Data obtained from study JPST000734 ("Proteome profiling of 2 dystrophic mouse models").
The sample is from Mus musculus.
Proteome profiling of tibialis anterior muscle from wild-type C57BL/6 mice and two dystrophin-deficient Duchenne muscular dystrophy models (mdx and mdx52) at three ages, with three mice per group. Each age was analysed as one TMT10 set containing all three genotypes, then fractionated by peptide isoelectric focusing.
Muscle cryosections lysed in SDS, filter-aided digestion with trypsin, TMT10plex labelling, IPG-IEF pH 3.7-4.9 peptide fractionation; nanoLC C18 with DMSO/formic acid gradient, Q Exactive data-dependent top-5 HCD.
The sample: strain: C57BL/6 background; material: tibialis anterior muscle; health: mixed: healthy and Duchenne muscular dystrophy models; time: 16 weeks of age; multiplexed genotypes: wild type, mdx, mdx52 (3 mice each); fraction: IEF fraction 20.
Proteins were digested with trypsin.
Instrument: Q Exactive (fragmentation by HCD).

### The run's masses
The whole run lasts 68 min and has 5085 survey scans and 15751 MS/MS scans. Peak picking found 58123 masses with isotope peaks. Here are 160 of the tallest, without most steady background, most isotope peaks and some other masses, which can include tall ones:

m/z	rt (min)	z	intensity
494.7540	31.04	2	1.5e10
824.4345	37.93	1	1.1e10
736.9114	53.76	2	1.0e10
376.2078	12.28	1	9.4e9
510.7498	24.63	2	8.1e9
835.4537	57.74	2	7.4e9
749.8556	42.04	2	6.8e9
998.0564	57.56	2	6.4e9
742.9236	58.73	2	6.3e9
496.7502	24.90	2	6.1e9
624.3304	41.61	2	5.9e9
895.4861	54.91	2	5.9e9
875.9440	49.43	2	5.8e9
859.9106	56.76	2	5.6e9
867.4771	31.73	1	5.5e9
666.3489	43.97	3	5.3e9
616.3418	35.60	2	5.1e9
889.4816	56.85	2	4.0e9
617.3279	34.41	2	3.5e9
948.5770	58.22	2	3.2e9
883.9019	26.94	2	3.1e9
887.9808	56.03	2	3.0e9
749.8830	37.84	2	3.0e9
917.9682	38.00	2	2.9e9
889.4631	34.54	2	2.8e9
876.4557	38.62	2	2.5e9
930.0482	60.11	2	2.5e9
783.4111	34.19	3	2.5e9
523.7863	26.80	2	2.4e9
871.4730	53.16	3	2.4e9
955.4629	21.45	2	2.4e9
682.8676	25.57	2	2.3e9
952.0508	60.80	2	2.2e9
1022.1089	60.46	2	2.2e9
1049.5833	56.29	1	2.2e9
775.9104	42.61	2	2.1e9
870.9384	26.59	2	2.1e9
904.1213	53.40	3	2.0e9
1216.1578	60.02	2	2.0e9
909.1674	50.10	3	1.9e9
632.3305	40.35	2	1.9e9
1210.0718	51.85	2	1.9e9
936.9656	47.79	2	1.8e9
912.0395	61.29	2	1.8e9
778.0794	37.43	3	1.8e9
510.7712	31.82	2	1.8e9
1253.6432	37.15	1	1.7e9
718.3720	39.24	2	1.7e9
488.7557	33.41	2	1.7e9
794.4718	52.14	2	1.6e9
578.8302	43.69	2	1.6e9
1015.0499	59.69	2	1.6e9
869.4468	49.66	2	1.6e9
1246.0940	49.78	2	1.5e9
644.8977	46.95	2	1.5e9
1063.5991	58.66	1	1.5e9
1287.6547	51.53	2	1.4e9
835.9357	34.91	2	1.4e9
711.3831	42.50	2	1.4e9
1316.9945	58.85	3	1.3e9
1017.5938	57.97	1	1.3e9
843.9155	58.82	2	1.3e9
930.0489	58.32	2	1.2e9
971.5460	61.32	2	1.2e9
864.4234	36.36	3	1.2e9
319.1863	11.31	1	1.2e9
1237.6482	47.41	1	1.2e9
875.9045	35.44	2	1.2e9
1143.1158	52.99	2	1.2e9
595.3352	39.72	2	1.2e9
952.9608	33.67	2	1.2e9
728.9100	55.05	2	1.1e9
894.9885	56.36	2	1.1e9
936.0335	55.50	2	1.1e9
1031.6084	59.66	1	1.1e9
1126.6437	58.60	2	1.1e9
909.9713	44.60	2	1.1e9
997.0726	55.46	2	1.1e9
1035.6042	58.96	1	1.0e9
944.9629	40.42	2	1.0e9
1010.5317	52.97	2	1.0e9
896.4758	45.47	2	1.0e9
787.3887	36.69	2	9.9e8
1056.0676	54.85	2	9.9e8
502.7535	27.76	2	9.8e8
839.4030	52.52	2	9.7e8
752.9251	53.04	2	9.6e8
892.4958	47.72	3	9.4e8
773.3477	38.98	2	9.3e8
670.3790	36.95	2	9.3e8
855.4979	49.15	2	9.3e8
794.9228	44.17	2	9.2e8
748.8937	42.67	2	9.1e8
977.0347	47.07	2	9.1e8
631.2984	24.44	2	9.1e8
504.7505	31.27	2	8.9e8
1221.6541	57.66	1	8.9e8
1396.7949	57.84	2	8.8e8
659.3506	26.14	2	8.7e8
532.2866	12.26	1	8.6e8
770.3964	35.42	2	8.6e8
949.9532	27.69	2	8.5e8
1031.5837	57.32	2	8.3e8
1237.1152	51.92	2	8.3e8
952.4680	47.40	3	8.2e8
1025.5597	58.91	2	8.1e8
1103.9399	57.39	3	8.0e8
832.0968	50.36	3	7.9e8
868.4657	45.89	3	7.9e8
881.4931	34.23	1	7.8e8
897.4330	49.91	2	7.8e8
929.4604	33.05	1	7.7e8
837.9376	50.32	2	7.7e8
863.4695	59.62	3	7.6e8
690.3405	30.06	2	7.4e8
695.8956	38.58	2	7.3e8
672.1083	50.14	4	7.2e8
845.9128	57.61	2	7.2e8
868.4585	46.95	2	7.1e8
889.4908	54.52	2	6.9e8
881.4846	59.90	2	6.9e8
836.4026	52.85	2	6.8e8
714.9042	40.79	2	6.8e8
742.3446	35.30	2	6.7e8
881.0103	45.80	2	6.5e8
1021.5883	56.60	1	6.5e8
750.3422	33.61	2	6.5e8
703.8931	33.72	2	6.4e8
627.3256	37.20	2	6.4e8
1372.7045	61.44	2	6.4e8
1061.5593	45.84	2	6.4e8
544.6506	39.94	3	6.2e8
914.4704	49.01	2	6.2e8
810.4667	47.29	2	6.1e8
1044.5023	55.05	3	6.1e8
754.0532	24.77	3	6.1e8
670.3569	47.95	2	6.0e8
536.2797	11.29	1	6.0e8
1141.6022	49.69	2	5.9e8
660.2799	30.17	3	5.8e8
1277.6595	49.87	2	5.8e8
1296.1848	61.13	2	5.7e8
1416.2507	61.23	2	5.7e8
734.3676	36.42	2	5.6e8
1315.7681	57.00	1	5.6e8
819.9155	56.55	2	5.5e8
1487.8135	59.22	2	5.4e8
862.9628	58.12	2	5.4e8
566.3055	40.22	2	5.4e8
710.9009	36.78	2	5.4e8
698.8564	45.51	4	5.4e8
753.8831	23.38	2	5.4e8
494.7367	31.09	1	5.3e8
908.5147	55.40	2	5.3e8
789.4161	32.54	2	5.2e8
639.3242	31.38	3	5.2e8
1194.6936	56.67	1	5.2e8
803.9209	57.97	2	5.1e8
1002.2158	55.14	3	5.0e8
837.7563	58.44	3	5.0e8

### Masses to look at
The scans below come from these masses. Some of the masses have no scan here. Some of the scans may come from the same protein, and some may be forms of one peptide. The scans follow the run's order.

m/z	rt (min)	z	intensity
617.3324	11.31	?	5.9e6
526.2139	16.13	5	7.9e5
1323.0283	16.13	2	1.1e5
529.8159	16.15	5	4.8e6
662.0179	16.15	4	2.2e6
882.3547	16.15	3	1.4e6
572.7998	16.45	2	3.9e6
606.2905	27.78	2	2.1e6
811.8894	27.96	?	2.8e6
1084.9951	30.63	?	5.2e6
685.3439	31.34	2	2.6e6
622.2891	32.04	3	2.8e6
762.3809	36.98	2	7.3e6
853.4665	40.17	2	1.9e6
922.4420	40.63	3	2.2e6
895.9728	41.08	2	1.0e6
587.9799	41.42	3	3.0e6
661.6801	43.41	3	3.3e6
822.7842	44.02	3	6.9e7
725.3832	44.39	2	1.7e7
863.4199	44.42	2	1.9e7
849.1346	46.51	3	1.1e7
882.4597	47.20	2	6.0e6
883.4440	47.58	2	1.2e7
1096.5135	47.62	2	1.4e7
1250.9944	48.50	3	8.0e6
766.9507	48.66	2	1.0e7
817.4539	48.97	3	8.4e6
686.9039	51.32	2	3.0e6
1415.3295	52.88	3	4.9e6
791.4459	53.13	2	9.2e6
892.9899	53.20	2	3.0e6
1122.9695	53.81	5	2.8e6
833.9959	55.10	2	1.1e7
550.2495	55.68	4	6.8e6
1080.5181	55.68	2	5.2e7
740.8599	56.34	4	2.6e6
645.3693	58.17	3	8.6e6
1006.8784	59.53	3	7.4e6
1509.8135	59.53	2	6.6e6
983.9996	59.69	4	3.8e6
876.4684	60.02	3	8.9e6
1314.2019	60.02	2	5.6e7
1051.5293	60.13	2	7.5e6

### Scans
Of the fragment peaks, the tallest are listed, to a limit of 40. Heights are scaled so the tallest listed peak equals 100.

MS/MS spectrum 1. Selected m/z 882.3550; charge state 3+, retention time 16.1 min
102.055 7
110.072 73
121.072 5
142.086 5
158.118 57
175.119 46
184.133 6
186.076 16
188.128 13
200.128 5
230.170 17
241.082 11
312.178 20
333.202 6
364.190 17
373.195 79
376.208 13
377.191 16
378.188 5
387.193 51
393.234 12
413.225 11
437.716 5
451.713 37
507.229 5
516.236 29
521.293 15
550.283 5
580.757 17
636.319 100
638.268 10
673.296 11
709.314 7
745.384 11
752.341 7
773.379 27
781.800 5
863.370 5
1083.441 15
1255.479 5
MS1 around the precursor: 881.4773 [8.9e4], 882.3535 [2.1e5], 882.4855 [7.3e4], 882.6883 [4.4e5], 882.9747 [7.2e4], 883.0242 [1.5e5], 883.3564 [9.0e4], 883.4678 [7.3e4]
Marked peaks:
  175.119 y1 +R
  312.178 y2 +H
  413.225 y3 +T
  550.283 y4 +H
  752.341 y6 +DS
  1083.441 y9 +SDE
  393.234 b1 +(+229.16)-Y
  521.293 b2 +Q
  636.319 b3 +D
  773.379 b4 +H
  387.193 b4 2+
  451.713 b5 2+ +E
  516.236 b6 2+ +E
  580.757 b7 2+ +E
  638.268 b8 2+ +D
  781.800 b11 2+ +DGD
  863.370 y7-H2O
  378.188 b4-H2O 2+
  507.229 b6-H2O 2+
  745.384 a4
  102.055 E immonium
  110.072 H immonium
  230.170 cleaved tag
Rank 1: (+229.16)-YQDHEEEDDGDSDEDSHTHR (confidence 99%)
Protein: Histidine rich calcium binding protein (Hrc, G5E8J6)

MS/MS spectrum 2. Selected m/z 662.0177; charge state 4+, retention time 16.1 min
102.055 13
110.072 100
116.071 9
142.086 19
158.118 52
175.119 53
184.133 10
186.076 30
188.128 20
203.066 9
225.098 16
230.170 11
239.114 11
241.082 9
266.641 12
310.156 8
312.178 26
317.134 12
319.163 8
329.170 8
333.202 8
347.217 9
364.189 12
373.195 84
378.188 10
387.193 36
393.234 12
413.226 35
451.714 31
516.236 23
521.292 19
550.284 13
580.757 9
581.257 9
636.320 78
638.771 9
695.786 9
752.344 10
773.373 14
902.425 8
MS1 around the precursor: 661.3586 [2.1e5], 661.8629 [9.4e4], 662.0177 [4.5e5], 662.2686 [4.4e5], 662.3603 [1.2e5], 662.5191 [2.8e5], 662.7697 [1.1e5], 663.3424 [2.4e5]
The same neutral mass as scan 1, in a different charge state and at about the same time. Recurring here: scan 1's b5 2+, b6 2+, b7 2+, y1, y2, y3, y4 and y6.
Marked peaks:
  175.119 y1 +R
  312.178 y2 +H
  413.226 y3 +T
  550.284 y4 +H
  319.163 y5 2+ +S
  752.344 y6 +D
  393.234 b1 +(+229.16)-Y
  521.292 b2 +Q
  636.320 b3 +D
  773.373 b4 +H
  387.193 b4 2+
  902.425 b5 +E
  451.714 b5 2+
  516.236 b6 2+ +E
  580.757 b7 2+ +E
  695.786 b9 2+ +DD
  266.641 y4-H2O 2+
  310.156 y5-H2O 2+
  378.188 b4-H2O 2+
  203.066 int DS
  225.098 int SH
  239.114 int HT
  102.055 E immonium
  110.072 H immonium
  230.170 cleaved tag
  581.257 b7 2+ iso1
Rank 1: (+229.16)-YQDHEEEDDGDSDEDSHTHR (confidence 99%)
Protein: Histidine rich calcium binding protein (Hrc, G5E8J6)

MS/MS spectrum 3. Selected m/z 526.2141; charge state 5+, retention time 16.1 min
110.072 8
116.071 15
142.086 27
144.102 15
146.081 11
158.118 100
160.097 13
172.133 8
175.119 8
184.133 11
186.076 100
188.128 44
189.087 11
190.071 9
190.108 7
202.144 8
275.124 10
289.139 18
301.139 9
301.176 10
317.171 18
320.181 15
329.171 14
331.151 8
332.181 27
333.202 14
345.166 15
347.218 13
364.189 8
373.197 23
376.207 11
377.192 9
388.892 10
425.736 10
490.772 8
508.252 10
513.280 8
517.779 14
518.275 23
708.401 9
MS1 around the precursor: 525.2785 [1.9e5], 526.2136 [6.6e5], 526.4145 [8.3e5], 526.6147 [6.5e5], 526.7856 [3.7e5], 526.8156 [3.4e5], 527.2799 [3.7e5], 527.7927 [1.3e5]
Marked peaks: none made
Rank 1: no peptide assigned

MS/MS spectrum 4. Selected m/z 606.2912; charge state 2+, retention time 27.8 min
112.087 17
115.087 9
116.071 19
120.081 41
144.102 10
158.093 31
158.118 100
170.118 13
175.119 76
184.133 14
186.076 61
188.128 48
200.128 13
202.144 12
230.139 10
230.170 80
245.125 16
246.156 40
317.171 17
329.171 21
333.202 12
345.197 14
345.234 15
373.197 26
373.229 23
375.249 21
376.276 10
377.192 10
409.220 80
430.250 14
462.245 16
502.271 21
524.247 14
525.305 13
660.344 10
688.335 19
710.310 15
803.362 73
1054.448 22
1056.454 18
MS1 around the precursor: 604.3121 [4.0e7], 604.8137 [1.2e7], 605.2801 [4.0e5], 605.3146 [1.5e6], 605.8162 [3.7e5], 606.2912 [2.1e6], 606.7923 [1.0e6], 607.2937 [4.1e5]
Marked peaks:
  175.119 y1 +R
  409.220 y3 +FS
  524.247 y4 +D
  710.310 y6 +GE
  373.229 b1 +(+229.16)-E(+14.02)
  502.271 b2 +E
  688.335 b4 +GE
  803.362 b5 +D
  158.093 y1-NH3
  245.125 y2-NH3
  345.234 a1
  660.344 a4
  112.087 R-NH3 immonium
  120.081 F immonium
  230.170 cleaved tag
Rank 1: (+229.16)-E(+14.02)EGEDFSR (confidence 90%)
Protein: Histidine rich calcium binding protein (Hrc, G5E8J6)

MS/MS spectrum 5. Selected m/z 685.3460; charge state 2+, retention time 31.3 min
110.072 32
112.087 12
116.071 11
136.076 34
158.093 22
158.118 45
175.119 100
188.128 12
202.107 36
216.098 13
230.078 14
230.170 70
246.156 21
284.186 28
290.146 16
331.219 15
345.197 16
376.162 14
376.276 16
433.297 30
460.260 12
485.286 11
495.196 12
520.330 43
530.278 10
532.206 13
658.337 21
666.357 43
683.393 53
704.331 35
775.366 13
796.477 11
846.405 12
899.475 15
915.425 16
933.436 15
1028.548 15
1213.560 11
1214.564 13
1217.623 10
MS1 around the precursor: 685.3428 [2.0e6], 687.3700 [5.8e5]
Marked peaks:
  175.119 y1 +R
  666.357 y6
  331.219 b1 +(+229.16)-T
  460.260 b2 +E
  704.331 b4 +ED
  775.366 b5 +A
  846.405 b6 +A
  933.436 b7 +S
  158.093 y1-NH3
  915.425 b7-H2O
  112.087 R-NH3 immonium
  136.076 Y immonium
  230.170 cleaved tag
Rank 1: (+229.16)-TEEDAASYVR (confidence 99%)
Protein: cAMP-dependent protein kinase type I-alpha regulatory subunit (Prkar1a, Q9DBC7)

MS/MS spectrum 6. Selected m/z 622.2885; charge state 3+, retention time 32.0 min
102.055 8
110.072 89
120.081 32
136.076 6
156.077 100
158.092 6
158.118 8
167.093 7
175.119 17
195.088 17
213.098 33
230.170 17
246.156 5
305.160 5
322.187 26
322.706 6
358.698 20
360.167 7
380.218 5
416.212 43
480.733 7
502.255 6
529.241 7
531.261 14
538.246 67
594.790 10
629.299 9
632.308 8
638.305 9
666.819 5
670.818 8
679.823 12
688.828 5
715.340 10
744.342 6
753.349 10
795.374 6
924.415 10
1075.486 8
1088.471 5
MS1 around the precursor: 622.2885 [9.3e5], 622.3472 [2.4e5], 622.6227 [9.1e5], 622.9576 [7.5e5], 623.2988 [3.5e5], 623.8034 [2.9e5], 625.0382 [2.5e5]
Marked peaks:
  156.077 y1 +H
  213.098 y2 +G
  360.167 y3 +F
  358.698 b5 2+
  416.212 b6 2+ +D
  480.733 b7 2+ +E
  1075.486 b8 +D
  538.246 b8 2+
  594.790 b9 2+ +I
  638.305 b10 2+ +S
  688.828 b11 2+ +T
  753.349 b12 2+ +E
  195.088 y2-H2O
  529.241 b8-H2O 2+
  629.299 b10-H2O 2+
  679.823 b11-H2O 2+
  744.342 b12-H2O 2+
  102.055 E immonium
  110.072 H immonium
  120.081 F immonium
  230.170 cleaved tag
Rank 1: (+229.16)-ASRGDDEDISTEFGH (confidence 99%)
Protein: Histidine rich calcium binding protein (Hrc, G5E8J6)

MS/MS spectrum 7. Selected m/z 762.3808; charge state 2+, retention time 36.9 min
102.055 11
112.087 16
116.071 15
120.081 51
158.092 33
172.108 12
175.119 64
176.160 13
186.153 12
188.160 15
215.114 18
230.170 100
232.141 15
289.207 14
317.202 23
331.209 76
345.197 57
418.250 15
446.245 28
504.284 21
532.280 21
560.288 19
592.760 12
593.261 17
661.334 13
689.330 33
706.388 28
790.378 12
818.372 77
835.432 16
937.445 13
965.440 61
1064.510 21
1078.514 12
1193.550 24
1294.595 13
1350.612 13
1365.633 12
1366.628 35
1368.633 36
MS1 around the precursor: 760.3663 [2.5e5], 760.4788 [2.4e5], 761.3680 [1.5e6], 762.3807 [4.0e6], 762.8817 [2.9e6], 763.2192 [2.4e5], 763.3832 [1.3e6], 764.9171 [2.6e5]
Marked peaks:
  175.119 y1 +R
  232.141 y2 +G
  331.209 y3 +V
  706.388 y6 +FVE
  835.432 y7 +E
  1078.514 y9 +NE
  317.202 b1 +(+229.16)-S
  446.245 b2 +E
  560.288 b3 +N
  689.330 b4 +E
  818.372 b5 +E
  965.440 b6 +F
  1064.510 b7 +V
  1193.550 b8 +E
  158.092 y1-NH3
  215.114 y2-NH3
  289.207 a1
  418.250 a2
  661.334 a4
  790.378 a5
  937.445 a6
  102.055 E immonium
  112.087 R-NH3 immonium
  120.081 F immonium
  230.170 cleaved tag
Rank 1: (+229.16)-SENEEFVEVGR (confidence 99%)
Protein: cAMP-dependent protein kinase type I-alpha regulatory subunit (Prkar1a, Q9DBC7)

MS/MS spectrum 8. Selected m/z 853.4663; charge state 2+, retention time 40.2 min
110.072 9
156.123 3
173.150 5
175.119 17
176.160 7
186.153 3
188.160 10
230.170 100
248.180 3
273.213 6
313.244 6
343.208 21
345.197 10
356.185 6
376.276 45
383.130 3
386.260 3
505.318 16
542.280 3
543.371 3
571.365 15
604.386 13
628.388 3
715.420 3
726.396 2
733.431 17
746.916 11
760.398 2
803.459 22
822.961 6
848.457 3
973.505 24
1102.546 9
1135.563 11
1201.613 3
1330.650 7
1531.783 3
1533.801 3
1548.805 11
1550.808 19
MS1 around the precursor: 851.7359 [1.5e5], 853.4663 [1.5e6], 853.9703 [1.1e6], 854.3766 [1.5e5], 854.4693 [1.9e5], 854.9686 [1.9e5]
Marked peaks:
  376.276 y1 +K(+229.16)
  505.318 y2 +E
  604.386 y3 +V
  733.431 y4 +E
  848.457 y5 +D
  1135.563 y8 +GTE
  571.365 b2 +(+229.16)-LK(+100.02)
  628.388 b3 +G
  973.505 b6 +TED
  1102.546 b7 +E
  1201.613 b8 +V
  1330.650 b9 +E
  715.420 y4-H2O
  543.371 a2
  230.170 cleaved tag
Rank 1: (+229.16)-LK(+100.02)GTEDEVEK(+229.16) (confidence 90%)
Protein: Tropomyosin beta chain (Tpm2, P58774)

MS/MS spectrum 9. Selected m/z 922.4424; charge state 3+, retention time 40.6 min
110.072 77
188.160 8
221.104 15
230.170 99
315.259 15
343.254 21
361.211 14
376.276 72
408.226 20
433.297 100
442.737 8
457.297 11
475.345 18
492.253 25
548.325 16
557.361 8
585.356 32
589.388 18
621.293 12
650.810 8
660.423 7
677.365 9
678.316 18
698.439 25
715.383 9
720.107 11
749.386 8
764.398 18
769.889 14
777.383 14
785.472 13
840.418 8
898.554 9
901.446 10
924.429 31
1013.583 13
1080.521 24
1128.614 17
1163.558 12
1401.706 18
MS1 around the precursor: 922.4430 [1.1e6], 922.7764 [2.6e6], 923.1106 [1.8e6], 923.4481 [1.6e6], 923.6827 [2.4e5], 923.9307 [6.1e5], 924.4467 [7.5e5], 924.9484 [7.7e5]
Marked peaks:
  376.276 y1 +K(+229.16)
  433.297 y2 +G
  548.325 y3 +D
  677.365 y4 +E
  764.398 y5 +S
  924.429 y6 +C(+57.02)
  1080.521 y8 +GV
  343.254 b1 +(+229.16)-I
  457.297 b2 +N
  585.356 b3 +Q
  698.439 b4 +I
  785.472 b5 +S
  898.554 b6 +L
  1013.583 b7 +D
  1128.614 b8 +D
  1401.706 b11 +SGE
  769.889 b12 2+ +H
  1163.558 y9-CH4SO
  315.259 a1
  557.361 a3
  110.072 H immonium
  230.170 cleaved tag
Rank 1: (+229.16)-INQISLDDSGEHM(+15.99)GVC(+57.02)SEDGK(+229.16) (confidence 99%)
Protein: Vacuolar protein sorting-associated protein 41 homolog (Vps41, Q5KU39)

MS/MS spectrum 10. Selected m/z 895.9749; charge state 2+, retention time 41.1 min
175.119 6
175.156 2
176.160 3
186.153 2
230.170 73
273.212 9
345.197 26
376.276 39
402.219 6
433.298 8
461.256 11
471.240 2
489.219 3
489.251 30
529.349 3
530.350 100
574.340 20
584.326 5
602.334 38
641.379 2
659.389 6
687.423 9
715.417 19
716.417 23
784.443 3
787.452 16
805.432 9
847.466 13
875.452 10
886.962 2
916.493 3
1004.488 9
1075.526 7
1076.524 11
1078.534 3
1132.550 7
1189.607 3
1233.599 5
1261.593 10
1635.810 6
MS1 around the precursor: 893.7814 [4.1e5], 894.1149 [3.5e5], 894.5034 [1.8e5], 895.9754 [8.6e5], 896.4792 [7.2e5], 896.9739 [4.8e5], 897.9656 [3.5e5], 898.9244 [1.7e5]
Marked peaks:
  376.276 y1 +K(+229.16)
  433.298 y2 +G
  530.350 y3 +P
  659.389 y4 +E
  716.417 y5 +G
  787.452 y6 +A
  916.493 y7 +Q(+0.98)
  1076.524 y8 +C(+57.02)
  1189.607 y9 +I
  345.197 b1 +(+229.16)-D
  402.219 b2 +G
  489.251 b3 +S
  602.334 b4 +L
  715.417 b5 +I
  875.452 b6 +C(+57.02)
  1004.488 b7 +Q(+0.98)
  1075.526 b8 +A
  1132.550 b9 +G
  1261.593 b10 +E
  641.379 y4-H2O
  471.240 b3-H2O
  584.326 b4-H2O
  461.256 a3
  574.340 a4
  687.423 a5
  1233.599 a10
  886.962 parent-H2O 2+
  230.170 cleaved tag
Rank 1: (+229.16)-DGSLIC(+57.02)Q(+0.98)AGEPGK(+229.16) (confidence 99%)
Protein: Myomesin 2 (Myom2, Q14BI5)

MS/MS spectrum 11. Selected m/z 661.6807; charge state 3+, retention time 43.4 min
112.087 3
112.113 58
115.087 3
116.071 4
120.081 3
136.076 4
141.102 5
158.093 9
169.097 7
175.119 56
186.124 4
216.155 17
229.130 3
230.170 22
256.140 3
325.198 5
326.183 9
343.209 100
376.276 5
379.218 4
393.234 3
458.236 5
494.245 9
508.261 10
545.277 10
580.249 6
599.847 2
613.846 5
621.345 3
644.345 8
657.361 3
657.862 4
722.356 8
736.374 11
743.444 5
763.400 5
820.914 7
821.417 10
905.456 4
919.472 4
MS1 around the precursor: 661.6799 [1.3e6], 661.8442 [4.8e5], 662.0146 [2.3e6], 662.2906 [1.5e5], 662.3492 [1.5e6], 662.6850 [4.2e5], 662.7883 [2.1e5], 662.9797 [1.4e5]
Marked peaks:
  175.119 y1 +R
  343.209 y3 +PA
  458.236 y4 +D
  393.234 b1 +(+229.16)-Y
  508.261 b2 +D
  722.356 b4 +VD
  613.846 b6 2+ +FK(+229.16)
  657.361 b7 2+ +S
  763.400 b9 2+ +PD
  820.914 b10 2+ +D
  158.093 y1-NH3
  229.130 y2-NH3
  325.198 y3-H2O
  326.183 y3-NH3
  141.102 int PA-CO
  169.097 int PA
  112.087 R-NH3 immonium
  120.081 F immonium
  136.076 Y immonium
  230.170 cleaved tag
  657.862 b7 2+ iso1
  821.417 b10 2+ iso1
Rank 1: (+229.16)-YDVDFK(+229.16)SPDDPAR (confidence 75%)

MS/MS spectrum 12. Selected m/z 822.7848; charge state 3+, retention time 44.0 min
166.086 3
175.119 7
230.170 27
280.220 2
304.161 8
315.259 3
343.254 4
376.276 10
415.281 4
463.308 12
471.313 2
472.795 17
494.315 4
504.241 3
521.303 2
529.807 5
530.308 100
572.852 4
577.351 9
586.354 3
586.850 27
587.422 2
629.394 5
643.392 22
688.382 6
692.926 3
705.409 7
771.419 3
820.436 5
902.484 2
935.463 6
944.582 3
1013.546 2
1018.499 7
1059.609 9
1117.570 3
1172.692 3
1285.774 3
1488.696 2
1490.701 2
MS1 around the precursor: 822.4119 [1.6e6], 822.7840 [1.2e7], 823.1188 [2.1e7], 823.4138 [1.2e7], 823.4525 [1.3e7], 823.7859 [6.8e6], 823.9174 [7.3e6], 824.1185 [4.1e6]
Marked peaks:
  376.276 y1 +K(+229.16)
  463.308 y2 +S
  577.351 y3 +N
  705.409 y4 +Q
  820.436 y5 +D
  935.463 y6 +D
  415.281 b3 2+ +(+229.16)-K(+229.16)LE
  944.582 b4 +D
  472.795 b4 2+
  1059.609 b5 +D
  530.308 b5 2+
  1172.692 b6 +I
  586.850 b6 2+
  1285.774 b7 +L
  643.392 b7 2+
  692.926 b8 2+ +V
  688.382 y4-NH3
  1018.499 y7-CH4SO
  1117.570 y8-CH4SO
  521.303 b5-H2O 2+
  230.170 cleaved tag
Rank 1: (+229.16)-K(+229.16)LEDDILVM(+15.99)DDQNSK(+229.16) (confidence 99%)
Protein: Myosin-11 (Myh11, O08638)

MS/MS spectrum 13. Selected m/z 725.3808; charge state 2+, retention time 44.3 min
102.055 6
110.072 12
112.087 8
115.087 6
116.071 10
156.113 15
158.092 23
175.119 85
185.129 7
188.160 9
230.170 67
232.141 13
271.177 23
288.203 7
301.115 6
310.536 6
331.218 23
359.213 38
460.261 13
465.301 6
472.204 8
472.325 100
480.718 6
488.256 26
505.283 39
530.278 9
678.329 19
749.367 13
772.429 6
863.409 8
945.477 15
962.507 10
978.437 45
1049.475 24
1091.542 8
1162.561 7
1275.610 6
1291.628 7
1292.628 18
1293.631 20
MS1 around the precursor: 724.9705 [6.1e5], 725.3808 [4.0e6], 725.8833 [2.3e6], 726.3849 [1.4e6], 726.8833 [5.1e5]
Marked peaks:
  175.119 y1 +R
  288.203 y2 +L
  472.325 y4 +AL
  772.429 y7 +AND
  962.507 y8 +W(+3.99)
  1091.542 y9 +E
  359.213 b1 +(+229.16)-E
  488.256 b2 +E
  678.329 b3 +W(+3.99)
  749.367 b4 +A
  863.409 b5 +N
  978.437 b6 +D
  1049.475 b7 +A
  1162.561 b8 +L
  158.092 y1-NH3
  271.177 y2-NH3
  945.477 y8-NH3
  331.218 a1
  460.261 a2
  185.129 int AL
  301.115 int AND
  102.055 E immonium
  112.087 R-NH3 immonium
  230.170 cleaved tag
Rank 1: (+229.16)-EEW(+3.99)ANDALLR (confidence 90%)
Protein: Ecto-ADP-ribosyltransferase 3 (Art3, Q8R2G4)

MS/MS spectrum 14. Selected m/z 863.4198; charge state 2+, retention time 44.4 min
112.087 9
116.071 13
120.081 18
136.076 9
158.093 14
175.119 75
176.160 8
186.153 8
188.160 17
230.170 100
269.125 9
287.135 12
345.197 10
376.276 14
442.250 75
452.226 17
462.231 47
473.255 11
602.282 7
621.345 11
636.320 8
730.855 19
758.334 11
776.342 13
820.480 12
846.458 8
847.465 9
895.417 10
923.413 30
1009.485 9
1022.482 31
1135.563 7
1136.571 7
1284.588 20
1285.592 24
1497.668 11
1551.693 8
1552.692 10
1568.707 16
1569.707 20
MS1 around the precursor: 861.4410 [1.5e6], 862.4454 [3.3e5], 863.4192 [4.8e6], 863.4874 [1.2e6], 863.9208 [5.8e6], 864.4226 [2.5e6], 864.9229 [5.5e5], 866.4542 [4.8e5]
Marked peaks:
  175.119 y1 +R
  462.231 y4 +SAE
  1284.588 y11
  442.250 b2 +(+229.16)-PD
  602.282 b3 +C(+57.02)
  776.342 b5 +SS
  923.413 b6 +F
  1022.482 b7 +V
  1135.563 b8 +I
  158.093 y1-NH3
  287.135 y2-NH3
  758.334 b5-H2O
  895.417 a6
  112.087 R-NH3 immonium
  120.081 F immonium
  230.170 cleaved tag
  1136.571 b8 iso1
  1285.592 y11 iso1
Rank 1: (+229.16)-PDC(+57.02)SSFVIESAER (confidence 99%)
Protein: Myosin-binding protein C, fast-type (Mybpc2, Q5XKE0)

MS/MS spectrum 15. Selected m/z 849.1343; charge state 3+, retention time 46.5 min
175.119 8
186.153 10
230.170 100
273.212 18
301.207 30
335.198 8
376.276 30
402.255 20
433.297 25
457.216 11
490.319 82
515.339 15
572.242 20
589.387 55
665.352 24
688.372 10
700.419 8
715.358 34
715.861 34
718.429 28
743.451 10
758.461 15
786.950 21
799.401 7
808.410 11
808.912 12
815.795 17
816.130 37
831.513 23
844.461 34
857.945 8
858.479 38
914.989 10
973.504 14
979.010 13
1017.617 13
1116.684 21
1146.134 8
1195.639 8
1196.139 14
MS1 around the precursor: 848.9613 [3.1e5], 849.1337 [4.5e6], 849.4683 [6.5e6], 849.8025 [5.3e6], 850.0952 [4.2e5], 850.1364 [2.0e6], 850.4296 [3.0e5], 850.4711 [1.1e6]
Marked peaks:
  376.276 y1 +K(+229.16)
  433.297 y2 +G
  490.319 y3 +G
  589.387 y4 +V
  718.429 y5 +E
  831.513 y6 +L
  1017.617 y8 +SV
  1116.684 y9 +V
  786.950 y13 2+
  844.461 y14 2+ +D
  301.207 b1 +(+229.16)-A
  402.255 b2 +T
  515.339 b3 +L
  743.451 b4 +K(+100.02)
  858.479 b5 +D
  973.504 b6 +D
  715.358 b10 2+
  808.410 b12 2+ +VS
  857.945 b13 2+ +V
  979.010 b15 2+ +LE
  700.419 y5-H2O
  799.401 b12-H2O 2+
  273.212 a1
  457.216 int DRGQ
  230.170 cleaved tag
  715.861 b10 2+ iso1
  808.912 b12 2+ iso1
Rank 1: (+229.16)-ATLK(+100.02)DDRGQDVSVLEVGGK(+229.16) (confidence 90%)
Protein: Myomesin 2 (Myom2, Q14BI5)

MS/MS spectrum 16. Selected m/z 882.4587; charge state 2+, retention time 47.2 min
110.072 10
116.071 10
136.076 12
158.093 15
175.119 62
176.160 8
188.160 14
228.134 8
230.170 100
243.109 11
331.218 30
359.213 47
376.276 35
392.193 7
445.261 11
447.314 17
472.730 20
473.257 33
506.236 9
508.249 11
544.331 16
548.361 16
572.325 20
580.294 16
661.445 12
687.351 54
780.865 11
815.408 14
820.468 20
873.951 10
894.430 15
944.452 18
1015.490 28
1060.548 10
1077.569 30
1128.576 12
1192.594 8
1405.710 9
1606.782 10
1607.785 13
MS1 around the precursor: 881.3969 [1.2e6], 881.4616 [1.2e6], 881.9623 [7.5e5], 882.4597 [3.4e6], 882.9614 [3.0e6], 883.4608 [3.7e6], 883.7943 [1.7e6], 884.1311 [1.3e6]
Marked peaks:
  175.119 y1 +R
  820.468 y7
  1077.569 y9 +QE
  1192.594 y10 +D
  1405.710 y12 +NV
  359.213 b1 +(+229.16)-E
  473.257 b2 +N
  572.325 b3 +V
  687.351 b4 +D
  815.408 b5 +Q
  944.452 b6 +E
  1015.490 b7 +A
  1128.576 b8 +L
  158.093 y1-NH3
  392.193 y3-NH3
  506.236 y4-NH3
  1060.548 y9-NH3
  331.218 a1
  445.261 a2
  544.331 a3
  873.951 parent-NH3 2+
  228.134 int LN
  136.076 Y immonium
  230.170 cleaved tag
Rank 1: (+229.16)-ENVDQEALLNYAR (confidence 99%)
Protein: [F-actin]-monooxygenase MICAL3 (Mical3, Q8CJ19)

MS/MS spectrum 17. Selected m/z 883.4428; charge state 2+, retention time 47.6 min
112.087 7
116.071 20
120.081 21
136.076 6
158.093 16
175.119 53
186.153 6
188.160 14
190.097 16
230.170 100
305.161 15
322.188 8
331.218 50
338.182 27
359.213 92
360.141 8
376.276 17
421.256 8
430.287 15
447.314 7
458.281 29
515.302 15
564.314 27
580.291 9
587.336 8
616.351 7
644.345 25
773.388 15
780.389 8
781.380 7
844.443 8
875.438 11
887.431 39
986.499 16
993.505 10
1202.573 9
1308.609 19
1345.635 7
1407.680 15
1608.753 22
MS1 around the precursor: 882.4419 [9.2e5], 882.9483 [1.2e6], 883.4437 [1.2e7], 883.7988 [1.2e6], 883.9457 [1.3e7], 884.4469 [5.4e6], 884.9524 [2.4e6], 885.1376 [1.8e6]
Marked peaks:
  175.119 y1 +R
  322.188 y2 +F
  421.256 y3 +V
  564.314 y4 +E(+14.02)
  780.389 y6 +SE
  993.505 y8 +NV
  1308.609 y11 +GEE
  1407.680 y12 +V
  359.213 b1 +(+229.16)-E
  458.281 b2 +V
  515.302 b3 +G
  644.345 b4 +E
  773.388 b5 +E
  887.431 b6 +N
  986.499 b7 +V
  1202.573 b9 +SE
  1345.635 b10 +E(+14.02)
  158.093 y1-NH3
  305.161 y2-NH3
  331.218 a1
  430.287 a2
  616.351 a4
  360.141 int SEE(+14.02)
  112.087 R-NH3 immonium
  120.081 F immonium
  230.170 cleaved tag
Rank 1: (+229.16)-EVGEENVSEE(+14.02)VFR (confidence 90%)
Protein: Histidine rich calcium binding protein (Hrc, G5E8J6)

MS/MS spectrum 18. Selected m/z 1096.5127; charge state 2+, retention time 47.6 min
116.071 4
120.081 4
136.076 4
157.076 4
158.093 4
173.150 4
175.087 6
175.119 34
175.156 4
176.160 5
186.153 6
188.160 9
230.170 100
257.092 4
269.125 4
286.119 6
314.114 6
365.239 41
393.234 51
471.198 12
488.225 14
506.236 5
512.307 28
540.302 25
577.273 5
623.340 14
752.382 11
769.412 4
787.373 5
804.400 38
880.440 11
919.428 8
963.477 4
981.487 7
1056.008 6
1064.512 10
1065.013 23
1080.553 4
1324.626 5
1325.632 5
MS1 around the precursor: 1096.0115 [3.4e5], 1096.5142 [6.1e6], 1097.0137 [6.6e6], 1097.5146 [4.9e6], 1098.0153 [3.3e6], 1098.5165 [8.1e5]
Marked peaks:
  175.119 y1 +R
  506.236 y3 +W(+15.99)E
  577.273 y4 +A
  804.400 y6 +NL
  919.428 y7 +D
  393.234 b1 +(+229.16)-Y
  540.302 b2 +F
  158.093 y1-NH3
  488.225 y3-H2O
  787.373 y6-NH3
  623.340 b3-CH4SO
  752.382 b4-CH4SO
  880.440 b5-CH4SO
  981.487 b6-CH4SO
  1080.553 b7-CH4SO
  1324.626 b9-CH4SO
  365.239 a1
  512.307 a2
  1064.512 parent-CH4SO 2+
  120.081 F immonium
  136.076 Y immonium
  230.170 cleaved tag
  1065.013 parent-CH4SO 2+ iso1
  1325.632 b9-CH4SO iso1
Rank 1: (+229.16)-YFM(+15.99)EQTVEDNLAW(+15.99)ER (confidence 75%)
Protein: Myomesin 2 (Myom2, Q14BI5), if the peptide is right

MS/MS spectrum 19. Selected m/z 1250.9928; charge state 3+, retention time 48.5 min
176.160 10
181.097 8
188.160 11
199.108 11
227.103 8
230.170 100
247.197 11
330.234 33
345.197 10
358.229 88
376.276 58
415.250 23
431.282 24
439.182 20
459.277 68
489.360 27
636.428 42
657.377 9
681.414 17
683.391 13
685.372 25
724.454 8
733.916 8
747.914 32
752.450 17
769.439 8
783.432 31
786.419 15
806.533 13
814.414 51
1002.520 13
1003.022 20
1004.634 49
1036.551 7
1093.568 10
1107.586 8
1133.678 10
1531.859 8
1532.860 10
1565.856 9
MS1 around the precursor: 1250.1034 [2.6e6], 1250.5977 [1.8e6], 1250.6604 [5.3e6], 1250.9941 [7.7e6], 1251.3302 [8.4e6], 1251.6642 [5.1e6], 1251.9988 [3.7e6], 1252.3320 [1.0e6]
Marked peaks:
  376.276 y1 +K(+229.16)
  489.360 y2 +L
  636.428 y3 +F
  806.533 y5 +GI
  1004.634 y7 +PT
  1133.678 y8 +E
  1531.859 y12
  358.229 b1 +(+229.16)-Q
  459.277 b2 +T
  685.372 b4 +PE
  814.414 b5 +E
  683.391 b8 2+ +PPK(+229.16)
  747.914 b9 2+ +E
  1565.856 b10 +A
  783.432 b10 2+
  1002.520 b14 2+
  330.234 a1
  431.282 a2
  657.377 a4
  786.419 a5
  181.097 int TP-H2O
  199.108 int TP
  227.103 int PE
  439.182 int PPED
  681.414 int EPPK(+229.16)
  752.450 int PPK(+229.16)EA
  230.170 cleaved tag
  1003.022 b14 2+ iso1
  1532.860 y12 iso1
Rank 1: (+229.16)-QTPEEPPK(+229.16)EAPPEDQSPTAEEPTGIFLK(+229.16) at M+1 (confidence 45%); else (+229.16)-QTPEEPPK(+229.16)EAPPEDQ(+0.98)SPTAEEPTGIFLK(+229.16) (confidence 40%)
The 1 Da shift has two readings: isotope or deamidation.
Protein: Myosin-binding protein C, fast-type (Mybpc2, Q5XKE0)

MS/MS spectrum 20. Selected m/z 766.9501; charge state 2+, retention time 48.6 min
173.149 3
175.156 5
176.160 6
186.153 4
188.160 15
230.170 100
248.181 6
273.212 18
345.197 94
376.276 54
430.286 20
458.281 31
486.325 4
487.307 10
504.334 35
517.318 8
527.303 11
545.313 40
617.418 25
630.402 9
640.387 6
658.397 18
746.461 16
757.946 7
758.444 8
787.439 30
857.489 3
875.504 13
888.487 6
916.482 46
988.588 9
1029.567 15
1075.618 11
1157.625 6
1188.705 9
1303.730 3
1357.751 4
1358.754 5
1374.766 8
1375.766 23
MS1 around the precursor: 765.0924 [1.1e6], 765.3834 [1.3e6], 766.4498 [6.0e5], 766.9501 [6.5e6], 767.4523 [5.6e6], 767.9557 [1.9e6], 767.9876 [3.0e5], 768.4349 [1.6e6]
Marked peaks:
  376.276 y1 +K(+229.16)
  504.334 y2 +Q
  617.418 y3 +I
  746.461 y4 +E
  875.504 y5 +E
  988.588 y6 +L
  1075.618 y7 +S
  1188.705 y8 +L
  345.197 b1 +(+229.16)-D
  458.281 b2 +L
  545.313 b3 +S
  658.397 b4 +L
  787.439 b5 +E
  916.482 b6 +E
  1029.567 b7 +I
  1157.625 b8 +Q
  486.325 y2-H2O
  487.307 y2-NH3
  857.489 y5-H2O
  527.303 b3-H2O
  640.387 b4-H2O
  430.286 a2
  517.318 a3
  630.402 a4
  888.487 a6
  757.946 parent-H2O 2+
  758.444 parent-NH3 2+
  230.170 cleaved tag
Rank 1: (+229.16)-DLSLEEIQK(+229.16) (confidence 99%)
Protein: Stathmin (Stmn1, P54227) (or a close relative)

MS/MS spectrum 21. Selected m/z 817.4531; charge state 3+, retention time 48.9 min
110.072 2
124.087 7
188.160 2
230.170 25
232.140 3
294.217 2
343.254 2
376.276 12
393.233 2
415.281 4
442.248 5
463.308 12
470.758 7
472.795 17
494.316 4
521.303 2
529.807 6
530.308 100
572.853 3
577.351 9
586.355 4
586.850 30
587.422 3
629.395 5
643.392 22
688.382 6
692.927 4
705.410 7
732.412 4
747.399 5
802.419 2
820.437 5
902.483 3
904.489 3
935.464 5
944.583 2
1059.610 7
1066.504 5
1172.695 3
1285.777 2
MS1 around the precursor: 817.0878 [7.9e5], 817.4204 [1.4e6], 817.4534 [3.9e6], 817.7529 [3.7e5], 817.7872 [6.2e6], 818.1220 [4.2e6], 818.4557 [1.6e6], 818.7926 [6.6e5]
Relative to scan 12, the neutral mass is about 16.00 Da lighter. The peaks in common include scan 12's b7 2+, b8 2+, y1, y2, y3, y4, y5 and y6.
Marked peaks:
  376.276 y1 +K(+229.16)
  463.308 y2 +S
  577.351 y3 +N
  705.410 y4 +Q
  820.437 y5 +D
  935.464 y6 +D
  1066.504 y7 +M
  294.217 b1 2+ +(+229.16)-K(+229.16)
  415.281 b3 2+ +LE
  944.583 b4 +D
  472.795 b4 2+
  1059.610 b5 +D
  530.308 b5 2+
  1172.695 b6 +I
  586.850 b6 2+
  1285.777 b7 +L
  643.392 b7 2+
  692.927 b8 2+ +V
  688.382 y4-NH3
  802.419 y5-H2O
  521.303 b5-H2O 2+
  230.170 cleaved tag
Rank 1: (+229.16)-K(+229.16)LEDDILVMDDQNSK(+229.16) (confidence 99%)
Protein: Myosin-11 (Myh11, O08638)

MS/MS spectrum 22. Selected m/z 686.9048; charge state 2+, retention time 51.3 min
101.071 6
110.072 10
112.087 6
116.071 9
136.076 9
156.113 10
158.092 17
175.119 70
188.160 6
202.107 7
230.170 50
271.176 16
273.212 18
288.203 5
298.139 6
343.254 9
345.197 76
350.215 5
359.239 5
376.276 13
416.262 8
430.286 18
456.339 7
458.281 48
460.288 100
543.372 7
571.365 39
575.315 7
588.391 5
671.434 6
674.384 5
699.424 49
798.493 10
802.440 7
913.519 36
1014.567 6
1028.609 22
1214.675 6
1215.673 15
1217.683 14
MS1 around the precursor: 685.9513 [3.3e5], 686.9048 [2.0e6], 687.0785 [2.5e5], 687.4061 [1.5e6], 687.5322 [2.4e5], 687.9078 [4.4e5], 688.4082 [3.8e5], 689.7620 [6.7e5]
Marked peaks:
  175.119 y1 +R
  288.203 y2 +L
  359.239 y3 +A
  460.288 y4 +T
  575.315 y5 +D
  674.384 y6 +V
  802.440 y7 +Q
  1028.609 y9 +LL
  345.197 b1 +(+229.16)-D
  458.281 b2 +L
  571.365 b3 +L
  699.424 b4 +Q
  798.493 b5 +V
  913.519 b6 +D
  1014.567 b7 +T
  158.092 y1-NH3
  271.176 y2-NH3
  430.286 a2
  543.372 a3
  101.071 Q immonium
  112.087 R-NH3 immonium
  230.170 cleaved tag
Rank 1: (+229.16)-DLLQVDTALR (confidence 99%)
Protein: EvC complex member EVC (Evc, P57680)

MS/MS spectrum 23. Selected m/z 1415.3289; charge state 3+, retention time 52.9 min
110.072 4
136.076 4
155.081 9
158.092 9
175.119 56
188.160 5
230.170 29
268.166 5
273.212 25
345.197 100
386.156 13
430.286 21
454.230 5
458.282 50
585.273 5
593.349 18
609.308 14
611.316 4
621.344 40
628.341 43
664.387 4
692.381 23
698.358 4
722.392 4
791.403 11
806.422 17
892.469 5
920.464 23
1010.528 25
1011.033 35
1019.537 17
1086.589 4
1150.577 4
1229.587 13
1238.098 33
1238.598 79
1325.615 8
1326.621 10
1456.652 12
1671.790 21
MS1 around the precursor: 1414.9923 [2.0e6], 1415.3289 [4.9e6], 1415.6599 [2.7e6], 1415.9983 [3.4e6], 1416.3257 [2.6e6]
Marked peaks: none made
Rank 1: unassigned

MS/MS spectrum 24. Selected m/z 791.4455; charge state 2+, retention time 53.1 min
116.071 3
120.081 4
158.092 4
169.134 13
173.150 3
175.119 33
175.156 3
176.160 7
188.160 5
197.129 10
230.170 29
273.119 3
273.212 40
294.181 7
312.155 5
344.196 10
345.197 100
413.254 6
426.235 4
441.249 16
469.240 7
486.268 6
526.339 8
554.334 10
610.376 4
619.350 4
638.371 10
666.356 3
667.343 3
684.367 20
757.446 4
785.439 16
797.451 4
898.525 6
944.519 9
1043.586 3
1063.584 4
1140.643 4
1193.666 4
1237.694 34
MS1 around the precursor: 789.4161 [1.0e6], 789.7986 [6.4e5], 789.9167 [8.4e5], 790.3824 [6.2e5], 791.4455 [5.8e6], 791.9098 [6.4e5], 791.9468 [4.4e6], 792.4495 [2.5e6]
Marked peaks:
  175.119 y1 +R
  486.268 y4 +PVD
  684.367 y6 +PT
  797.451 y7 +I
  944.519 y8 +F
  1043.586 y9 +V
  1140.643 y10 +P
  1237.694 y11 +P
  619.350 y11 2+
  345.197 b1 +(+229.16)-D
  638.371 b4 +PPV
  785.439 b5 +F
  898.525 b6 +I
  1193.666 b9 +PTP
  158.092 y1-NH3
  273.119 y2-NH3
  469.240 y4-NH3
  666.356 y6-H2O
  667.343 y6-NH3
  610.376 a4
  757.446 a5
  169.134 int PV-CO
  197.129 int PV
  294.181 int PPV
  312.155 int PVD
  344.196 int PVF
  441.249 int PPVF
  554.334 int PPVFI
  120.081 F immonium
  230.170 cleaved tag
Rank 1: (+229.16)-DPPVFIPTPVDR (confidence 99%)
Protein: MKIAA0225 protein (Nup205, Q6ZQG1)

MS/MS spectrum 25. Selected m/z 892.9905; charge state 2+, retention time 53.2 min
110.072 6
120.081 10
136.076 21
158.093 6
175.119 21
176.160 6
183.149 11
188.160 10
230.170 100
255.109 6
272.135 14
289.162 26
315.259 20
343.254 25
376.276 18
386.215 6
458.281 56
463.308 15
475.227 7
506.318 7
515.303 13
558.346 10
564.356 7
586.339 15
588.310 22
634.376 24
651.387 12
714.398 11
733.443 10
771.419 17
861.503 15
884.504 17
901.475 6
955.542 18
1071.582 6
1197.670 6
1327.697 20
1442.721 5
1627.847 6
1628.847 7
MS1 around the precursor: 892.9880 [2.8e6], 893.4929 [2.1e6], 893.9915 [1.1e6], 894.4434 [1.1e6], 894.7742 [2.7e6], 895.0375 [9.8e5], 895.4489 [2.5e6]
Marked peaks:
  175.119 y1 +R
  289.162 y2 +N
  475.227 y4 +GE
  588.310 y5 +I
  901.475 y8 +ALE
  1071.582 y10 +GL
  1327.697 y13 +GAQ
  1442.721 y14 +D
  343.254 b1 +(+229.16)-L
  458.281 b2 +D
  515.303 b3 +G
  586.339 b4 +A
  714.398 b5 +Q
  771.419 b6 +G
  884.504 b7 +L
  955.542 b8 +A
  1197.670 b10 +LE
  158.093 y1-NH3
  272.135 y2-NH3
  315.259 a1
  558.346 a4
  230.170 cleaved tag
Rank 1: (+229.16)-LDGAQGLALEIGENR (confidence 99%)
Protein: PIH1 domain-containing protein 1 (Pih1d1, Q9CQJ2)

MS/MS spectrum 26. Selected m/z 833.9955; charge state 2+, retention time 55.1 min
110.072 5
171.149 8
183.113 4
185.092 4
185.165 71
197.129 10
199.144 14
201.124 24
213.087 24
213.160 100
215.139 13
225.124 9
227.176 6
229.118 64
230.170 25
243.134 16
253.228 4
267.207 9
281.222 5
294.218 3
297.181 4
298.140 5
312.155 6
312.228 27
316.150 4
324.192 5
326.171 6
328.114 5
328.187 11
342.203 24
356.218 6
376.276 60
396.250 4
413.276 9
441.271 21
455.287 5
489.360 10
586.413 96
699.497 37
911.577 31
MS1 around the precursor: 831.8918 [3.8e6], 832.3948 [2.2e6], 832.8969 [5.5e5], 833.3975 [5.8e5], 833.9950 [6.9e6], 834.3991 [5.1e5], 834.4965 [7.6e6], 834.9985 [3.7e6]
Marked peaks:
  376.276 y1 +K(+229.16)
  489.360 y2 +L
  586.413 y3 +P
  699.497 y4 +L
  911.577 y6 +PD
  213.160 b2 +LV
  312.228 b3 +V
  441.271 b4 +E
  294.218 b3-H2O
  185.165 a2
  413.276 a4
  171.149 int VV-CO
  183.113 int IS-H2O
  185.092 int DP-CO
  199.144 int VV
  201.124 int IS
  213.087 int DP
  215.139 int EI-CO
  225.124 int EI-H2O
  229.118 int VE
  243.134 int EI
  298.140 int ISD-H2O
  316.150 int ISD
  324.192 int VEI-H2O
  326.171 int PDL
  328.114 int DPD
  328.187 int VVE
  342.203 int VEI
  230.170 cleaved tag
Rank 1: LVVEISDPDLPLK(+229.16) (confidence 99%)
Protein: Myosin-binding protein C, fast-type (Mybpc2, Q5XKE0)

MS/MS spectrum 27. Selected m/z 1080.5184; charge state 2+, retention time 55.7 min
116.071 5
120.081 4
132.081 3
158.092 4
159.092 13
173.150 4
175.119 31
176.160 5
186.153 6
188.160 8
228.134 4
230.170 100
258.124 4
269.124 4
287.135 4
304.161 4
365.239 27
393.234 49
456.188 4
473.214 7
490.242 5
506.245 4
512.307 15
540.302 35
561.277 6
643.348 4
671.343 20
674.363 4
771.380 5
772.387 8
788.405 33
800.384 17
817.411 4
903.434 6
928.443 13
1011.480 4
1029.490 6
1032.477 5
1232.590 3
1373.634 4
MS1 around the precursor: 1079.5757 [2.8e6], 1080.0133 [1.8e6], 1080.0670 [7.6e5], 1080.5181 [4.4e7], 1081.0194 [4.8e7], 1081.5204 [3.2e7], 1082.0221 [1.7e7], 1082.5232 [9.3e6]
Marked peaks:
  175.119 y1 +R
  304.161 y2 +E
  490.242 y3 +W
  561.277 y4 +A
  674.363 y5 +L
  788.405 y6 +N
  903.434 y7 +D
  1032.477 y8 +E
  1232.590 y10 +TV
  393.234 b1 +(+229.16)-Y
  540.302 b2 +F
  671.343 b3 +M
  800.384 b4 +E
  928.443 b5 +Q
  1029.490 b6 +T
  158.092 y1-NH3
  287.135 y2-NH3
  473.214 y3-NH3
  771.380 y6-NH3
  1011.480 b6-H2O
  365.239 a1
  512.307 a2
  643.348 a3
  772.387 a4
  228.134 int NL
  258.124 int AW
  120.081 F immonium
  159.092 W immonium
  230.170 cleaved tag
Rank 1: (+229.16)-YFMEQTVEDNLAWER (confidence 99%)
Protein: Myomesin 2 (Myom2, Q14BI5)

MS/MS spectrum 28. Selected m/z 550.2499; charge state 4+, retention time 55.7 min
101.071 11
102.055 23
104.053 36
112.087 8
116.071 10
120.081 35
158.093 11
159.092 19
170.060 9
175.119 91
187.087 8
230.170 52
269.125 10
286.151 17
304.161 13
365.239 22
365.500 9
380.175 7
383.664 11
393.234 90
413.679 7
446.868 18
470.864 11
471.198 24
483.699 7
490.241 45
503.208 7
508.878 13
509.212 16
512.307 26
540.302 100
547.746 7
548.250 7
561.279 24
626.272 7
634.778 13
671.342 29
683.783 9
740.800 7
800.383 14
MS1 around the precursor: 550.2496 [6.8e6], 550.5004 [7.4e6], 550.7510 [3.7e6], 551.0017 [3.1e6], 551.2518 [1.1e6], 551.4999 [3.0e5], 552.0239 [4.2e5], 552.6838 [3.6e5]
Compared with scan 27, this peptide measures about 37.95 Da heavier. Recurring here: that scan's b1, b2, b3, b4, y1, y2, y3 and y4.
Marked peaks:
  175.119 y1 +R
  304.161 y2 +E
  490.241 y3 +W
  561.279 y4 +A
  471.198 y7 2+ +D(+37.95)NL
  393.234 b1 +(+229.16)-Y
  540.302 b2 +F
  671.342 b3 +M
  800.383 b4 +E
  158.093 y1-NH3
  286.151 y2-H2O
  365.239 a1
  512.307 a2
  101.071 Q immonium
  102.055 E immonium
  104.053 M immonium
  112.087 R-NH3 immonium
  120.081 F immonium
  159.092 W immonium
  230.170 cleaved tag
Rank 1: (+229.16)-YFMEQTVEDNLAWER and a calcium ion in place of two protons (+37.947 Da), position not fixed by the fragments (confidence 90%)
Protein: Myomesin 2 (Myom2, Q14BI5)

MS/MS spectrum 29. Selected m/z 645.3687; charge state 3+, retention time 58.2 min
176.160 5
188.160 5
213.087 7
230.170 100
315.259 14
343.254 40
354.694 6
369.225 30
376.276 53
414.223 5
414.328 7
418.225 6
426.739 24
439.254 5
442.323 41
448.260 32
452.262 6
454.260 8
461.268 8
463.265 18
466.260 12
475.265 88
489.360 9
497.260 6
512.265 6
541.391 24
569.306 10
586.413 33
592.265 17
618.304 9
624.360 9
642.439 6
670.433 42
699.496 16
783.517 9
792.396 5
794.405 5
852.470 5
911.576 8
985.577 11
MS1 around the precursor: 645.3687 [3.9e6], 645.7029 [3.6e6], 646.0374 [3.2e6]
Against scan 26, the neutral mass is about 267.11 Da heavier. Shared peaks include that scan's y1, y2, y3 and y4.
Marked peaks:
  376.276 y1 +K(+229.16)
  489.360 y2 +L
  586.413 y3 +P
  699.496 y4 +L
  852.470 y5 +D(+37.95)
  426.739 y5 2+
  475.265 y6 2+ +P
  343.254 b1 +(+229.16)-L
  442.323 b2 +V
  541.391 b3 +V
  670.433 b4 +E
  783.517 b5 +I
  985.577 b7 +SD
  418.225 y5-NH3 2+
  466.260 y6-H2O 2+
  315.259 a1
  414.328 a2
  642.439 a4
  213.087 int DP
  230.170 cleaved tag
Rank 1: (+229.16)-LVVEISDPDLPLK(+229.16), carrying a calcium ion in place of two protons (+37.947 Da) at an undetermined site (confidence 90%)
Protein: Myosin-binding protein C, fast-type (Mybpc2, Q5XKE0)

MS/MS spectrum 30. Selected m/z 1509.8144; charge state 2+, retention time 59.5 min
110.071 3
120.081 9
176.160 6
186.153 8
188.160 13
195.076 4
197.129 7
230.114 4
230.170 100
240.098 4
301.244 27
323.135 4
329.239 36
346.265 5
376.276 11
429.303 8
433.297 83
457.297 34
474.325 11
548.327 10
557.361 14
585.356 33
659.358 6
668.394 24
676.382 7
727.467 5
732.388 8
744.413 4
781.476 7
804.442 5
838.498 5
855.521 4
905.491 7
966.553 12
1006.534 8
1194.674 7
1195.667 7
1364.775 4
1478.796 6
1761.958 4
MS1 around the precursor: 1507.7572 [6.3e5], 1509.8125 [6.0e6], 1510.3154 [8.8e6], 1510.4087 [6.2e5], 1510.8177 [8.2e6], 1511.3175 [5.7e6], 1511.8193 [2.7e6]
Marked peaks:
  376.276 y1 +K(+229.16)
  433.297 y2 +G
  548.327 y3 +D
  676.382 y4 +Q
  804.442 y5 +Q
  905.491 y6 +T
  1006.534 y7 +T
  329.239 b1 +(+229.16)-V
  457.297 b2 +Q
  585.356 b3 +Q
  732.388 b4 +M(+15.99)
  659.358 y4-NH3
  668.394 b4-CH4SO
  781.476 b5-CH4SO
  838.498 b6-CH4SO
  966.553 b7-CH4SO
  1194.674 b9-CH4SO
  1364.775 b11-CH4SO
  301.244 a1
  429.303 a2
  557.361 a3
  230.114 int TQ
  230.170 cleaved tag
Rank 1: (+229.16)-VQQM(+15.99)IGQIDGLITQLETTQQDGK(+229.16) (confidence 99%)
Protein: Mitochondrial proton/calcium exchanger protein (Letm1, Q9Z2I0)

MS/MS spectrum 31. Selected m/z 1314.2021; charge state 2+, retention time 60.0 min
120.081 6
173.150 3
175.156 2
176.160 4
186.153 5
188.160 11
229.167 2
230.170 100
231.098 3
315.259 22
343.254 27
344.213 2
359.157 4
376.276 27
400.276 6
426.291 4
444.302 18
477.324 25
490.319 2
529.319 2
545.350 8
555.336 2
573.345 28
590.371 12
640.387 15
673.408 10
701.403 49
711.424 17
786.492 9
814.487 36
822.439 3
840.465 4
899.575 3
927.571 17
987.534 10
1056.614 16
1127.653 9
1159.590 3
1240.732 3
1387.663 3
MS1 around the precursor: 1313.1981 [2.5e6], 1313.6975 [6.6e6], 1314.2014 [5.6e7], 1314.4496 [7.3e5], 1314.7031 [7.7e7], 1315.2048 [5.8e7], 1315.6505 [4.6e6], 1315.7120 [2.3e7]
Marked peaks:
  376.276 y1 +K(+229.16)
  477.324 y2 +T
  640.387 y3 +Y
  711.424 y4 +A
  840.465 y5 +E
  987.534 y6 +F
  1159.590 y8 +GD
  1387.663 y10 +NN
  343.254 b1 +(+229.16)-I
  444.302 b2 +T
  573.345 b3 +E
  701.403 b4 +Q
  814.487 b5 +L
  927.571 b6 +I
  1056.614 b7 +E
  1127.653 b8 +A
  1240.732 b9 +I
  426.291 b2-H2O
  555.336 b3-H2O
  315.259 a1
  545.350 a3
  673.408 a4
  786.492 a5
  899.575 a6
  231.098 int TE
  359.157 int TEQ
  120.081 F immonium
  230.170 cleaved tag
Rank 1: (+229.16)-ITEQLIEAINNGDFEAYTK(+229.16) (confidence 99%)
Protein: Calcium/calmodulin-dependent protein kinase type II subunit gamma (Camk2g, Q923T9)

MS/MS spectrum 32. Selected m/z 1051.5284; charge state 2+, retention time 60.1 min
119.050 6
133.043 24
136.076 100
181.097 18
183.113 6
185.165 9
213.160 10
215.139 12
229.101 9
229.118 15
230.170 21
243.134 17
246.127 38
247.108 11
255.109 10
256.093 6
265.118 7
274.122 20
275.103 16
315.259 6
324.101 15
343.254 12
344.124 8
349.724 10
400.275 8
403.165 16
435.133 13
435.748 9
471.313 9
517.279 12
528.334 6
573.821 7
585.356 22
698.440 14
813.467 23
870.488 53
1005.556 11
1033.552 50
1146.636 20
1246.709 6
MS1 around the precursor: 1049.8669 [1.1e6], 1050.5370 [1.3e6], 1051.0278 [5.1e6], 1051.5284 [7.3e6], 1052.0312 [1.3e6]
Marked peaks:
  343.254 b1 +(+229.16)-I
  400.275 b2 +G
  471.313 b3 +A
  528.334 b4 +G
  585.356 b5 +G
  698.440 b6 +I
  813.467 b7 +D
  870.488 b8 +G
  1033.552 b9 +Y
  1146.636 b10 +L
  315.259 a1
  1005.556 a9
  185.165 int LV-CO
  213.160 int LV
  215.139 int LE-CO
  229.118 int ID
  243.134 int LE
  246.127 int C(+57.02)L-CO
  274.122 int C(+57.02)L
  324.101 int YC(+57.02)
  403.165 int C(+57.02)LE
  133.043 C(cam) immonium
  136.076 Y immonium
  230.170 cleaved tag
Rank 1: (+229.16)-IGAGGIDGYLVEYC(+57.02)LEGS (confidence 90%)
Protein: Myosin-binding protein C, fast-type (Mybpc2, Q5XKE0)

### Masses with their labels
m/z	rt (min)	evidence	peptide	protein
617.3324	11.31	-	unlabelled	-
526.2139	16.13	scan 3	unlabelled	-
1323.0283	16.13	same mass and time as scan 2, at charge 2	(+229.16)-YQDHEEEDDGDSDEDSHTHR	Hrc
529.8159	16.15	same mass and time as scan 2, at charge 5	(+229.16)-YQDHEEEDDGDSDEDSHTHR	Hrc
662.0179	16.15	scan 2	(+229.16)-YQDHEEEDDGDSDEDSHTHR	Hrc
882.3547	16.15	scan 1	(+229.16)-YQDHEEEDDGDSDEDSHTHR	Hrc
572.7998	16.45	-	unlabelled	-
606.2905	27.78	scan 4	(+229.16)-E(+14.02)EGEDFSR	Hrc
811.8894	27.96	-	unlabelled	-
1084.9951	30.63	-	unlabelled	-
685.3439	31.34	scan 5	(+229.16)-TEEDAASYVR	Prkar1a
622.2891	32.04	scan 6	(+229.16)-ASRGDDEDISTEFGH	Hrc
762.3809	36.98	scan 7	(+229.16)-SENEEFVEVGR	Prkar1a
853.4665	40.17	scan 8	(+229.16)-LK(+100.02)GTEDEVEK(+229.16)	Tpm2
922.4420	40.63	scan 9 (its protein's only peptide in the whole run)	(+229.16)-INQISLDDSGEHM(+15.99)GVC(+57.02)SEDGK(+229.16)	Vps41 (rests on one peptide)
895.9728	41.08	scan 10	(+229.16)-DGSLIC(+57.02)Q(+0.98)AGEPGK(+229.16)	Myom2
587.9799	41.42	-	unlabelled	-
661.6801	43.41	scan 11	(+229.16)-YDVDFK(+229.16)SPDDPAR (uncertain)	-
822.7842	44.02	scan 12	(+229.16)-K(+229.16)LEDDILVM(+15.99)DDQNSK(+229.16)	Myh11
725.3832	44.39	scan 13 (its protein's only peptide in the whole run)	(+229.16)-EEW(+3.99)ANDALLR	Art3 (rests on one peptide)
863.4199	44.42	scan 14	(+229.16)-PDC(+57.02)SSFVIESAER	Mybpc2
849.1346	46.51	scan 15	(+229.16)-ATLK(+100.02)DDRGQDVSVLEVGGK(+229.16)	Myom2
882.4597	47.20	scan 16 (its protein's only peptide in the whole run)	(+229.16)-ENVDQEALLNYAR	Mical3 (rests on one peptide)
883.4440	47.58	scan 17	(+229.16)-EVGEENVSEE(+14.02)VFR	Hrc
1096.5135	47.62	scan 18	(+229.16)-YFM(+15.99)EQTVEDNLAW(+15.99)ER (uncertain)	Myom2, if the peptide is right
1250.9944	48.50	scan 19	(+229.16)-QTPEEPPK(+229.16)EAPPEDQSPTAEEPTGIFLK(+229.16) at M+1 (uncertain)	Mybpc2
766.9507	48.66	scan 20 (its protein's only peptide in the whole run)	(+229.16)-DLSLEEIQK(+229.16)	Stmn1 (or a close relative) (rests on one peptide)
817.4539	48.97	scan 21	(+229.16)-K(+229.16)LEDDILVMDDQNSK(+229.16)	Myh11
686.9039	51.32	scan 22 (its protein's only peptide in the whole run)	(+229.16)-DLLQVDTALR	Evc (rests on one peptide)
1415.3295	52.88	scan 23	unlabelled	-
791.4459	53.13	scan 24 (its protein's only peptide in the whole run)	(+229.16)-DPPVFIPTPVDR	Nup205 (rests on one peptide)
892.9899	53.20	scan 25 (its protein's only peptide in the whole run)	(+229.16)-LDGAQGLALEIGENR	Pih1d1 (rests on one peptide)
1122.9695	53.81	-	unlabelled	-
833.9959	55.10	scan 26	LVVEISDPDLPLK(+229.16)	Mybpc2
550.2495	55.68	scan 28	(+229.16)-YFMEQTVEDNLAWER and a calcium ion in place of two protons (+37.947 Da), position not fixed by the fragments	Myom2
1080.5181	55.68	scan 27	(+229.16)-YFMEQTVEDNLAWER	Myom2
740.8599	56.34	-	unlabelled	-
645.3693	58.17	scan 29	(+229.16)-LVVEISDPDLPLK(+229.16) plus a calcium ion in place of two protons (+37.947 Da), site not determined	Mybpc2
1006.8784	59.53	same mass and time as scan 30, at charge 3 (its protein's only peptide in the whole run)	(+229.16)-VQQM(+15.99)IGQIDGLITQLETTQQDGK(+229.16)	Letm1 (rests on one peptide)
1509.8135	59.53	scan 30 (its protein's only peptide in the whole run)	(+229.16)-VQQM(+15.99)IGQIDGLITQLETTQQDGK(+229.16)	Letm1 (rests on one peptide)
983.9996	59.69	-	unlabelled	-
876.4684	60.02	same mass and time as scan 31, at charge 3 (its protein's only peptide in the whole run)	(+229.16)-ITEQLIEAINNGDFEAYTK(+229.16)	Camk2g (rests on one peptide)
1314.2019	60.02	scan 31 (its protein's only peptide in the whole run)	(+229.16)-ITEQLIEAINNGDFEAYTK(+229.16)	Camk2g (rests on one peptide)
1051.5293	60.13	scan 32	(+229.16)-IGAGGIDGYLVEYC(+57.02)LEGS	Mybpc2

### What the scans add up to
- Scans 1, 2, 4, 6 and 17: 4 peptides of Histidine rich calcium binding protein (Hrc, G5E8J6). These scans cover residues 75-82, 97-109, 238-257 and 465-479 of its 738 residues.
- Scans 5 and 7: 2 peptides of cAMP-dependent protein kinase type I-alpha regulatory subunit (Prkar1a, Q9DBC7). These scans cover residues 106-115 and 307-317 of its 381 residues.
- Scans 10, 15, 27 and 28: 3 peptides of Myomesin 2 (Myom2, Q14BI5). These scans cover residues 129-143, 190-202 and 1200-1218 of its 1463 residues. Scan 18 may belong here too.
- Scans 14, 19, 26, 29 and 32: 4 peptides of Myosin-binding protein C, fast-type (Mybpc2, Q5XKE0). These scans cover residues 25-52, 271-283, 593-605 and 758-775 of its 1136 residues.